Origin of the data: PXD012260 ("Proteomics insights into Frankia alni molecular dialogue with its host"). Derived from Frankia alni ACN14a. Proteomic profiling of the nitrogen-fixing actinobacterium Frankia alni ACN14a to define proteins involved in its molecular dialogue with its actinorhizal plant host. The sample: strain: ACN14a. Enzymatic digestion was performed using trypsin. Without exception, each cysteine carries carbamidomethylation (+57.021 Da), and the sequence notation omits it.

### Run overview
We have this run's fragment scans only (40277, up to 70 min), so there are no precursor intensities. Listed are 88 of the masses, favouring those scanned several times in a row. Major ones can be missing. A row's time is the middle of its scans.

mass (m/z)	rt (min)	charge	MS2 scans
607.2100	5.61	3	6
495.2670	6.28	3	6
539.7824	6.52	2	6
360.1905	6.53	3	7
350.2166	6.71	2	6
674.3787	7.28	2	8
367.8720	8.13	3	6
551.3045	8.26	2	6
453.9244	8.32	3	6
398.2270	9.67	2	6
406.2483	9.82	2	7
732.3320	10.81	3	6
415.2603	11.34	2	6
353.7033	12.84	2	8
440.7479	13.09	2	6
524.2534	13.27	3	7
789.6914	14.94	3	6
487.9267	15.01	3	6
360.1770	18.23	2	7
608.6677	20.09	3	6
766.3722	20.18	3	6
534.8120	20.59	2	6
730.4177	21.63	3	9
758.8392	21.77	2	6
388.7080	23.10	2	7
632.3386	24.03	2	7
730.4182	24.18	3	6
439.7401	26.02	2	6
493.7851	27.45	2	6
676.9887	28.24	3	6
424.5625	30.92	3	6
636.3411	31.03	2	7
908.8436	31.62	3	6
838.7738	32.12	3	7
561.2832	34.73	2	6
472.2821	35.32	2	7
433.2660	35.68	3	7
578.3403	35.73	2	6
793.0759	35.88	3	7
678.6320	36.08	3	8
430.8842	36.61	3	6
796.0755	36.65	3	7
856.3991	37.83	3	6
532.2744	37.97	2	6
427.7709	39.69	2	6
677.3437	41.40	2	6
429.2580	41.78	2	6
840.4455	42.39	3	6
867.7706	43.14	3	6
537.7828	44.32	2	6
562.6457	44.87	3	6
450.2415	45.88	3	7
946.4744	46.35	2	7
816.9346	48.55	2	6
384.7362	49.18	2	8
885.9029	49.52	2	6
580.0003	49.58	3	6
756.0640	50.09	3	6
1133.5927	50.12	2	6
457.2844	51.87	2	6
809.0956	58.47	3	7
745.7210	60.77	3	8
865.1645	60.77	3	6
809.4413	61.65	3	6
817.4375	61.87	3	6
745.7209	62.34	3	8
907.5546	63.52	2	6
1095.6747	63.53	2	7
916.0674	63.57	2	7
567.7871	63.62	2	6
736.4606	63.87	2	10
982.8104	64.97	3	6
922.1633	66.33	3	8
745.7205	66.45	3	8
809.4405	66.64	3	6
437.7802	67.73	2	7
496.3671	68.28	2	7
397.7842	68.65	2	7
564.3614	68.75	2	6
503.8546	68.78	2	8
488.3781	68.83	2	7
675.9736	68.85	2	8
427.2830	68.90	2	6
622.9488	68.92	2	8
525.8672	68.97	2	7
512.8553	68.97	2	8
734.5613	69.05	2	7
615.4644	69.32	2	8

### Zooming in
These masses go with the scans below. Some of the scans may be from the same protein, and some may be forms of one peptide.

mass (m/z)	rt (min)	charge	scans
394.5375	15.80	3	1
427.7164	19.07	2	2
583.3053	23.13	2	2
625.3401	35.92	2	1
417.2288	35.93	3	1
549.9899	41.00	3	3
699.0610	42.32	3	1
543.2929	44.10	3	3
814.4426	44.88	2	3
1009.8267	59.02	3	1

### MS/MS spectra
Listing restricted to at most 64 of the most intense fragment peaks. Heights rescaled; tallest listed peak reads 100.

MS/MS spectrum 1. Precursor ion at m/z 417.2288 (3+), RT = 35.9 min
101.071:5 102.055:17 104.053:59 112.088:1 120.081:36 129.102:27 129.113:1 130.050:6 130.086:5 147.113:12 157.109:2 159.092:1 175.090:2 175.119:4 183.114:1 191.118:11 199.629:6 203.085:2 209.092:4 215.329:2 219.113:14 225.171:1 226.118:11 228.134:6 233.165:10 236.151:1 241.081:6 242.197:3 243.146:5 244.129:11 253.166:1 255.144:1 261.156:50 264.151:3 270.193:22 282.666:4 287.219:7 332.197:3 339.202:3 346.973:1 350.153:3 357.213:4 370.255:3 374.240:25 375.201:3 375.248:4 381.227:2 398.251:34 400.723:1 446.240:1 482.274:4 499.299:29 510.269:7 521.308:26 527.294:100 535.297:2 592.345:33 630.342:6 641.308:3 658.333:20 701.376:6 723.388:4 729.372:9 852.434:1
Best candidate: RLQEMAFLNK (0.99)
Marked peaks:
* 101.071 = immonium Q
* 102.055 = immonium E
* 104.053 = immonium M
* 112.088 = immonium R-NH3
* 120.081 = immonium F
* 129.102 = y1-H2O
* 129.113 = a1
* 130.086 = y1-NH3
* 147.113 = y1
* 175.090 = int(MA-CO)
* 191.118 = b3-NH3 2+
* 199.629 = b3 2+
* 203.085 = int(MA)
* 219.113 = int(AF)
* 228.134 = int(LN)
* 242.197 = a2
* 243.146 = y2-H2O
* 244.129 = y2-NH3
* 253.166 = b2-NH3
* 255.144 = b4-H2O 2+
* 261.156 = y2
* 264.151 = b4 2+
* 270.193 = b2
* 332.197 = int(AFL)
* 350.153 = int(MAF)
* 357.213 = y3-NH3
* 370.255 = a3
* 374.240 = y3
* 375.201 = int(FLN)
* 381.227 = b3-NH3
* 398.251 = b3
* 446.240 = int(AFLN)
* 499.299 = a4
* 510.269 = b4-NH3
* 521.308 = y4
* 527.294 = b4
* 592.345 = y5
* 630.342 = a5
* 641.308 = b5-NH3
* 658.333 = b5
* 701.376 = a6
* 723.388 = y6
* 729.372 = b6
* 852.434 = y7

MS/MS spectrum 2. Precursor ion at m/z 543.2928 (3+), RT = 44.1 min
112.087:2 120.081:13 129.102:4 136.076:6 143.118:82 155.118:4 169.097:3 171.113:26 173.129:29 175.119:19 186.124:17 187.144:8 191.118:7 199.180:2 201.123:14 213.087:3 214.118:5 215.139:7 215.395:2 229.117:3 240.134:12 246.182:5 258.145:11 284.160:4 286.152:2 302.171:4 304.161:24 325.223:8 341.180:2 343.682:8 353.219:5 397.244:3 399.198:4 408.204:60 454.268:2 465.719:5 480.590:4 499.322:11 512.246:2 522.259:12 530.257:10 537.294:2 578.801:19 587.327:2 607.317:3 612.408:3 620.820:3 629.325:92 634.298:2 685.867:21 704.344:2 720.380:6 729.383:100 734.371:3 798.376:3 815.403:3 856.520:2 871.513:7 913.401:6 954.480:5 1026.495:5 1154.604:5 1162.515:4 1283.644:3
Best candidate: GLSITLIDERPEER (0.99)
Marked peaks:
* 112.087 = immonium R-NH3
* 143.118 = a2
* 171.113 = b2
* 173.129 = int(LS-CO)
* 175.119 = y1
* 187.144 = int(IT-CO)
* 201.123 = int(LS)
* 215.139 = int(IT)
* 229.117 = int(ID)
* 240.134 = b3-H2O
* 258.145 = b3
* 284.160 = int(SIT-H2O)
* 286.152 = y2-H2O
* 302.171 = int(SIT)
* 304.161 = y2
* 343.682 = y5 2+
* 353.219 = b4-H2O
* 399.198 = y6-H2O 2+
* 408.204 = y6 2+
* 454.268 = b5-H2O
* 465.719 = y7 2+
* 512.246 = y4-H2O
* 522.259 = y8 2+
* 530.257 = y4
* 537.294 = parent-H2O 3+
* 578.801 = y9 2+
* 629.325 = y10 2+
* 685.867 = y11 2+
* 720.380 = y12-H2O 2+
* 729.383 = y12 2+
* 798.376 = y6-NH3
* 815.403 = y6
* 913.401 = y7-NH3

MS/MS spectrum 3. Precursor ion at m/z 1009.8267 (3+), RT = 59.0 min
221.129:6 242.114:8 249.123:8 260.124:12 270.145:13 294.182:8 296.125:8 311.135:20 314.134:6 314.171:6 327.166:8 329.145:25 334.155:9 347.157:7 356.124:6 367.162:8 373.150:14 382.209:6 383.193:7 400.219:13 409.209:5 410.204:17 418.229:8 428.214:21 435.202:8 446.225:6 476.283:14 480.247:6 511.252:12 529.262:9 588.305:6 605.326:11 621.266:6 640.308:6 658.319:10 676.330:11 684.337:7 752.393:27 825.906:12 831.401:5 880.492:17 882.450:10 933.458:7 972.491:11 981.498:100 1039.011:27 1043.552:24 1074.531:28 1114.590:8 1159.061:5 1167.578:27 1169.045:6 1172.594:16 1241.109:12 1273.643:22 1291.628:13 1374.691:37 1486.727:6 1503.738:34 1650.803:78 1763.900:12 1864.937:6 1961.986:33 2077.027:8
Best candidate: TGTSVTFWADPTIFETTEYKFETLSR (0.99)
Marked peaks:
* 221.129 = int(TF-CO)
* 242.114 = b3-H2O
* 249.123 = int(TF)
* 260.124 = b3
* 296.125 = int(DPT-H2O)
* 314.134 = int(DPT)
* 329.145 = b4-H2O
* 334.155 = int(FW)
* 347.157 = b4
* 373.150 = int(WAD)
* 418.229 = a5
* 428.214 = b5-H2O
* 435.202 = int(TFW)
* 446.225 = b5
* 476.283 = y4
* 529.262 = b6-H2O
* 588.305 = y5-NH3
* 605.326 = y5
* 676.330 = b7-H2O
* 752.393 = y6
* 825.906 = y13 2+
* 880.492 = y7
* 882.450 = y14 2+
* 972.491 = y16-H2O 2+
* 981.498 = y16 2+
* 1039.011 = y17 2+
* 1043.552 = y8
* 1074.531 = y18 2+
* 1159.061 = y19-NH3 2+
* 1167.578 = y19 2+
* 1172.594 = y9
* 1241.109 = y20 2+
* 1273.643 = y10
* 1291.628 = y21 2+
* 1374.691 = y11
* 1503.738 = y12
* 1650.803 = y13
* 1763.900 = y14
* 1864.937 = y15
* 1961.986 = y16
* 2077.027 = y17

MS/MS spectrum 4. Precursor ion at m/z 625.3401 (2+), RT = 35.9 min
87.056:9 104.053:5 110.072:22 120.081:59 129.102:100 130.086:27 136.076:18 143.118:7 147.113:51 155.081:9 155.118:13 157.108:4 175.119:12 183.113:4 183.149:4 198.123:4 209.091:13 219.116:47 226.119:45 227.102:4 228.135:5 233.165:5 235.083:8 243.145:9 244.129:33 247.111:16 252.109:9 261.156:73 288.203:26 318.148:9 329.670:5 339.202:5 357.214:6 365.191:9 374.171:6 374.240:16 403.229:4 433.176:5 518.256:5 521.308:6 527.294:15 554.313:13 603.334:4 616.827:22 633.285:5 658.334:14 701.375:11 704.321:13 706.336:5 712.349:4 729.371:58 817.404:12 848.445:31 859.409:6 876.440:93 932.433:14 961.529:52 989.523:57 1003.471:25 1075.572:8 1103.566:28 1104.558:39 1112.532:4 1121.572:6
The same neutral mass as scan 1, at another charge and at about the same time. The peaks in common include that scan's b4, b5, b6, y1, y2, y3 and y4.
Best candidate: RLQEMAFLNK (0.99)
Marked peaks:
* 87.056 = immonium N
* 104.053 = immonium M
* 120.081 = immonium F
* 129.102 = y1-H2O
* 130.086 = y1-NH3
* 147.113 = y1
* 228.135 = int(LN)
* 243.145 = y2-H2O
* 244.129 = y2-NH3
* 261.156 = y2
* 329.670 = b5 2+
* 357.214 = y3-NH3
* 365.191 = b6 2+
* 374.240 = y3
* 521.308 = y4
* 527.294 = b4
* 616.827 = parent-NH3 2+
* 658.334 = b5
* 701.375 = a6
* 712.349 = b6-NH3
* 729.371 = b6
* 848.445 = a7
* 859.409 = b7-NH3
* 876.440 = b7
* 961.529 = a8
* 989.523 = b8
* 1075.572 = a9
* 1103.566 = b9

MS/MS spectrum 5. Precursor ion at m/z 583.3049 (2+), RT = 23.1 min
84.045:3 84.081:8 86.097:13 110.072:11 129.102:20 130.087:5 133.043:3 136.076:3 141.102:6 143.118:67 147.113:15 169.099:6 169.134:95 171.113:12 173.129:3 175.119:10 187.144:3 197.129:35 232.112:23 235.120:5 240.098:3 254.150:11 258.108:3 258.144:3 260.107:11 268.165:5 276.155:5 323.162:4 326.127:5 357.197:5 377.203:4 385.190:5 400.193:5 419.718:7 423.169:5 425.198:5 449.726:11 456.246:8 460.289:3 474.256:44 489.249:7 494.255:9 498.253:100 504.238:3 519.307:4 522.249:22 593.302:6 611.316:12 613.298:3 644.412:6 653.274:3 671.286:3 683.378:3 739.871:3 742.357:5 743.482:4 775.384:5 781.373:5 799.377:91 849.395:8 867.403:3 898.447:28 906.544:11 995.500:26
Best candidate: GIPVGMHPTEK (0.99)
Marked peaks:
* 84.045 = immonium E-H2O
* 84.081 = immonium K-NH3
* 86.097 = immonium L/I
* 110.072 = immonium H
* 129.102 = y1-H2O
* 130.087 = y1-NH3
* 143.118 = a2
* 147.113 = y1
* 169.134 = int(PV-CO)
* 171.113 = b2
* 197.129 = int(PV)
* 235.120 = int(HP)
* 254.150 = int(PVG)
* 258.144 = y2-H2O
* 268.165 = b3
* 276.155 = y2
* 326.127 = int(GMH)
* 377.203 = y3
* 385.190 = int(PVGM)
* 400.193 = y7 2+
* 425.198 = int(VGMH)
* 449.726 = y8 2+
* 456.246 = y4-H2O
* 474.256 = y4
* 489.249 = y9-H2O 2+
* 498.253 = y9 2+
* 522.249 = int(PVGMH)
* 593.302 = y5-H2O
* 611.316 = y5
* 742.357 = y6
* 781.373 = y7-H2O
* 799.377 = y7
* 898.447 = y8
* 995.500 = y9
Probably co-isolated: CVYVAIGQKK, 2+, precursor 583.32. Ions: b2 260.107, b3 423.169, y4 460.289, y6 644.412, y7 743.482, y8 906.544

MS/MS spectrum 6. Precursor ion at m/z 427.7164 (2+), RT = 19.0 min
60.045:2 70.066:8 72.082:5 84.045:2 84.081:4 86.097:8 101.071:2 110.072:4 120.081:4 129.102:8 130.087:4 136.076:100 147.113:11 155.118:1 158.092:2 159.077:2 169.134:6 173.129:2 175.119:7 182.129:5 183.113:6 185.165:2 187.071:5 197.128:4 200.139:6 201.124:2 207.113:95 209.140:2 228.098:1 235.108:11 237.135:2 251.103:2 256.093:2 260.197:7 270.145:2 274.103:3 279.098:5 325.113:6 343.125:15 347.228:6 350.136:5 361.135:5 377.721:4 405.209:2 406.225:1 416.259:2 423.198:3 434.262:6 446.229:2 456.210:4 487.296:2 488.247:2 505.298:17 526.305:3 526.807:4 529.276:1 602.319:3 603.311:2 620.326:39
Best candidate: AYDASSIK (0.99)
Marked peaks:
* 60.045 = immonium S
* 84.081 = immonium K-NH3
* 86.097 = immonium L/I
* 129.102 = y1-H2O
* 130.087 = y1-NH3
* 136.076 = immonium Y
* 147.113 = y1
* 159.077 = int(AS)
* 173.129 = int(SI-CO)
* 183.113 = int(SI-H2O)
* 187.071 = int(DA)
* 201.124 = int(SI)
* 207.113 = a2
* 235.108 = b2
* 251.103 = int(YD-CO)
* 256.093 = int(DAS-H2O)
* 260.197 = y2
* 274.103 = int(DAS)
* 279.098 = int(YD)
* 347.228 = y3
* 350.136 = b3
* 361.135 = int(DASS)
* 434.262 = y4
* 505.298 = y5
* 602.319 = y6-H2O
* 620.326 = y6

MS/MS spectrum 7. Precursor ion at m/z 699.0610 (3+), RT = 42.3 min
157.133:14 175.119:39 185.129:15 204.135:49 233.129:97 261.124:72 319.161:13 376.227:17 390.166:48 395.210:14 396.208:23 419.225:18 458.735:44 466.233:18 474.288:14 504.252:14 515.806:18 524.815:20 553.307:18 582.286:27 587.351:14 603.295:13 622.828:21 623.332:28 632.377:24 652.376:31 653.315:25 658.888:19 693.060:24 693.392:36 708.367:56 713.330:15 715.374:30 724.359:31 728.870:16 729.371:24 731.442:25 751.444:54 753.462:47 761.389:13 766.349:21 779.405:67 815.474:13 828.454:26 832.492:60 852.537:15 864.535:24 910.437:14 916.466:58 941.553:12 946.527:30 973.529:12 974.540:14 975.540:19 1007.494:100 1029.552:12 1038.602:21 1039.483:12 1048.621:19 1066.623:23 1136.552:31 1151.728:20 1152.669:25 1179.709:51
Best candidate: RPAVEVVLTTLHAGGKFDGK (0.99)
Marked peaks:
* 204.135 = y2
* 319.161 = y3
* 376.227 = b7 2+
* 458.735 = y9 2+
* 466.233 = y4
* 474.288 = b9-H2O 2+
* 524.815 = b10-H2O 2+
* 553.307 = b5
* 652.376 = b6
* 658.888 = b12 2+
* 693.060 = parent-H2O 3+
* 693.392 = parent-NH3 3+
* 708.367 = y7
* 751.444 = b7
* 761.389 = y8-H2O
* 779.405 = y8
* 815.474 = b16 2+
* 864.535 = b8
* 916.466 = y9
* 946.527 = b18 2+
* 1029.552 = y10
* 1048.621 = b10-H2O
* 1066.623 = b10
* 1179.709 = b11
Probably co-isolated: LIRDGVVVADNLTVESLKR, 3+, precursor 699.74. Ions: y1 175.119, y5 632.377, y6 731.442, b7 753.462, y7 832.492

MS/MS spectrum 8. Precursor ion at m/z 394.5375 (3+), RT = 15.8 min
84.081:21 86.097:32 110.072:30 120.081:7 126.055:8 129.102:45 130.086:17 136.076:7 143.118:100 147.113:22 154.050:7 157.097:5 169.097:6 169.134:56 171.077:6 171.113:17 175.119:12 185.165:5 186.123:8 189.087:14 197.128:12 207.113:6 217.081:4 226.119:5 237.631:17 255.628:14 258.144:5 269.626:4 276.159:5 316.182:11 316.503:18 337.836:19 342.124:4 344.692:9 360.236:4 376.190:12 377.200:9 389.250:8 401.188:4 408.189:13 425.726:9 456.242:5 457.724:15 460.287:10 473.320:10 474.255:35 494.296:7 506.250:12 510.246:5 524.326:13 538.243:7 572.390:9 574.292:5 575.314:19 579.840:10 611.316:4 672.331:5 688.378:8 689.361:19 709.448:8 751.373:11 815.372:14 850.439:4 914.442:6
Compared with scan 5, this peptide measures about 16.00 Da heavier. The peaks in common include that scan's b2, y1, y2, y3, y4 and y5. Moved by the same mass, divided by the ion's charge: that scan's y7 to 815.372, y7 2+ to 408.189, y8 to 914.442, y8 2+ to 457.724, y9 2+ to 506.250.
Best candidate: GIPVGM(+15.99)HPTEK (0.99)
Marked peaks:
* 84.081 = immonium K-NH3
* 86.097 = immonium L/I
* 110.072 = immonium H
* 129.102 = y1-H2O
* 130.086 = y1-NH3
* 143.118 = a2
* 147.113 = y1
* 157.097 = int(VG)
* 169.134 = int(PV-CO)
* 171.113 = b2
* 197.128 = int(PV)
* 237.631 = y4 2+
* 258.144 = y2-H2O
* 276.159 = y2
* 337.836 = y9 3+
* 342.124 = int(GM(+15.99)H)
* 376.190 = y7-CH4SO 2+
* 377.200 = y3
* 401.188 = int(PVGM(+15.99))
* 408.189 = y7 2+
* 425.726 = y8-CH4SO 2+
* 456.242 = y4-H2O
* 457.724 = y8 2+
* 474.255 = y4
* 506.250 = y9 2+
* 538.243 = int(PVGM(+15.99)H)
* 611.316 = y5
* 751.373 = y7-CH4SO
* 815.372 = y7
* 850.439 = y8-CH4SO
* 914.442 = y8

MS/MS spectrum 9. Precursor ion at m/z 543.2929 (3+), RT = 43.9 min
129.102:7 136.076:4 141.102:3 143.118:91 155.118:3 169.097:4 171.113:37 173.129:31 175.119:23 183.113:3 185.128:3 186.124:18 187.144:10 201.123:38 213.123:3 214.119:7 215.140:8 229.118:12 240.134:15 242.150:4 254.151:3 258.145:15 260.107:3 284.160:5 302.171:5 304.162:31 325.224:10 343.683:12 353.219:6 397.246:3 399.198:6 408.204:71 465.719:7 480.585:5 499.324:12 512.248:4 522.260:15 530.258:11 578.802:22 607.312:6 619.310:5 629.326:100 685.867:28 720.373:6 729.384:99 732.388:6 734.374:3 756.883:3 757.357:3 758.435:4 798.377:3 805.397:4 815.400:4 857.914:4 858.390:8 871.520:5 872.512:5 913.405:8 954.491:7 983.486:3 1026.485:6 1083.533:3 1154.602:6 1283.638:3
Same precursor as scan 2 and at about the same time. Shared peaks include scan 2's y6, y6 2+, y7 2+, y8 2+, y9 2+, y10 2+, y11 2+ and y12 2+.
Best candidate: GLSITLIDERPEER (0.99)
Marked peaks:
* 143.118 = a2
* 171.113 = b2
* 173.129 = int(LS-CO)
* 175.119 = y1
* 183.113 = int(LS-H2O)
* 187.144 = int(IT-CO)
* 201.123 = int(LS)
* 215.140 = int(IT)
* 229.118 = int(ID)
* 240.134 = b3-H2O
* 258.145 = b3
* 284.160 = int(SIT-H2O)
* 302.171 = int(SIT)
* 304.162 = y2
* 343.683 = y5 2+
* 353.219 = b4-H2O
* 399.198 = y6-H2O 2+
* 408.204 = y6 2+
* 465.719 = y7 2+
* 512.248 = y4-H2O
* 522.260 = y8 2+
* 530.258 = y4
* 578.802 = y9 2+
* 629.326 = y10 2+
* 685.867 = y11 2+
* 720.373 = y12-H2O 2+
* 729.384 = y12 2+
* 798.377 = y6-NH3
* 815.400 = y6
* 913.405 = y7-NH3
* 1026.485 = y8-NH3

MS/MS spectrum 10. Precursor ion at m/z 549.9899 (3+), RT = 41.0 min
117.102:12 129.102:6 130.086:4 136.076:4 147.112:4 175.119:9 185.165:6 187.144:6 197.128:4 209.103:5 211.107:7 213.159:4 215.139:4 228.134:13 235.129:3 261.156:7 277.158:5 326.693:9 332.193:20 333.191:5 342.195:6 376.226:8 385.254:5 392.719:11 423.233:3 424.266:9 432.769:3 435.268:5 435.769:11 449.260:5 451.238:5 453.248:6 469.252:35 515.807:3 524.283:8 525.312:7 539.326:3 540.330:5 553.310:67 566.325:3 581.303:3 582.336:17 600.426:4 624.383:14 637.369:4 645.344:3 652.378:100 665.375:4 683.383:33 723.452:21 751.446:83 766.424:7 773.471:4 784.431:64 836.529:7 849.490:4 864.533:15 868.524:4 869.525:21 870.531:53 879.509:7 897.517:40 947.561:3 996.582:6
Compared with scan 7, this peptide measures about 447.21 Da lighter. Recurring here: scan 7's b5, b6, b7, b7 2+ and b8. Moved by the same mass, divided by the ion's charge: scan 7's y7 to 261.156 (y3 here), y8 to 332.193 (y4 here), y9 to 469.252 (y5 here), y9 2+ to 235.129 (y5 2+ here), y10 to 582.336 (y6 here).
Best candidate: RPAVEVVLTTLHAGGK (0.99)
Marked peaks:
* 129.102 = y1-H2O
* 130.086 = y1-NH3
* 147.112 = y1
* 185.165 = int(VL-CO)
* 187.144 = int(LT-CO)
* 197.128 = int(LT-H2O)
* 209.103 = int(HA)
* 213.159 = int(VL)
* 215.139 = int(LT)
* 235.129 = y5 2+
* 261.156 = y3
* 277.158 = b5 2+
* 326.693 = b6 2+
* 332.193 = y4
* 333.191 = y7-H2O 2+
* 342.195 = y7 2+
* 376.226 = b7 2+
* 392.719 = y8 2+
* 423.233 = int(TLHA)
* 424.266 = b4
* 432.769 = b8 2+
* 449.260 = y9 2+
* 453.248 = int(TTLH)
* 469.252 = y5
* 525.312 = a5
* 539.326 = y11-H2O 2+
* 553.310 = b5
* 582.336 = y6
* 624.383 = a6
* 652.378 = b6
* 665.375 = y7-H2O
* 683.383 = y7
* 723.452 = a7
* 751.446 = b7
* 766.424 = y8-H2O
* 784.431 = y8
* 836.529 = a8
* 864.533 = b8
* 879.509 = y9-H2O
* 897.517 = y9
* 947.561 = b9-H2O
* 996.582 = y10

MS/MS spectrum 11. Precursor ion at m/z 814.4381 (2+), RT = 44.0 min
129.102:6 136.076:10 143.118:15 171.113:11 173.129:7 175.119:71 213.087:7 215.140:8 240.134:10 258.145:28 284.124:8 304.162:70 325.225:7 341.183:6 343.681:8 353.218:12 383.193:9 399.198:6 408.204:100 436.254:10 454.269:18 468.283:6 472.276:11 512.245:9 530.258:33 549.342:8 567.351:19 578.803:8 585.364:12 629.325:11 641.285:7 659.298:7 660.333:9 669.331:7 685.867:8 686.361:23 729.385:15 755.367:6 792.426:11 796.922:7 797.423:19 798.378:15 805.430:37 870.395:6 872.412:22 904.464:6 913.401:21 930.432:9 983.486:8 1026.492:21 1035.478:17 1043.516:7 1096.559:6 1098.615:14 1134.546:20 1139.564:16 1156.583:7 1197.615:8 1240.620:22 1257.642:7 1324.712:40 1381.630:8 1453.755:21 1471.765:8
The same neutral mass as scan 9, at another charge and at about the same time. Recurring here: scan 9's b3, y1, y2, y4, y9 2+, y10 2+, y11 2+ and y12 2+.
Best candidate: GLSITLIDERPEER (0.99)
Marked peaks:
* 143.118 = a2
* 171.113 = b2
* 175.119 = y1
* 215.140 = int(IT)
* 240.134 = b3-H2O
* 258.145 = b3
* 304.162 = y2
* 353.218 = b4-H2O
* 454.269 = b5-H2O
* 472.276 = b5
* 512.245 = y4-H2O
* 530.258 = y4
* 567.351 = b6-H2O
* 578.803 = y9 2+
* 585.364 = b6
* 629.325 = y10 2+
* 669.331 = y5-NH3
* 685.867 = y11 2+
* 686.361 = y5
* 729.385 = y12 2+
* 798.378 = y6-NH3
* 805.430 = parent-H2O 2+
* 913.401 = y7-NH3
* 930.432 = y7
* 1026.492 = y8-NH3
* 1043.516 = y8
* 1098.615 = b10
* 1139.564 = y9-NH3
* 1240.620 = y10-NH3
* 1257.642 = y10
* 1324.712 = b12
* 1453.755 = b13
Probably co-isolated: LPDAVVYPDGEEAVR, 2+, precursor 815.41. Ions: y6 660.333, y8 872.412, y9 1035.478, y10 1134.546

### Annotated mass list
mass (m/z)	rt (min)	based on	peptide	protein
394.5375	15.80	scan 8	GIPVGM(+15.99)HPTEK	gyrB
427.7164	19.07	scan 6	AYDASSIK	gyrB
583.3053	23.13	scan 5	GIPVGMHPTEK	gyrB
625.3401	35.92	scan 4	RLQEMAFLNK	gyrB
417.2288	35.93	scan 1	RLQEMAFLNK	gyrB
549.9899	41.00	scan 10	RPAVEVVLTTLHAGGK	gyrB
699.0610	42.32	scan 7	RPAVEVVLTTLHAGGKFDGK	gyrB
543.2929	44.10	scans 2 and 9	GLSITLIDERPEER	gyrB
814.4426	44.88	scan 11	GLSITLIDERPEER	gyrB
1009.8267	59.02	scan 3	TGTSVTFWADPTIFETTEYKFETLSR	gyrB

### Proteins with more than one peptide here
- Scans 1, 2, 3, 4, 5, 6, 7, 8, 9, 10 and 11: 7 peptides of DNA gyrase subunit B (gyrB, Q0RUP2). These scans cover residues 14-21, 86-116 and 172-221 of its 656 residues.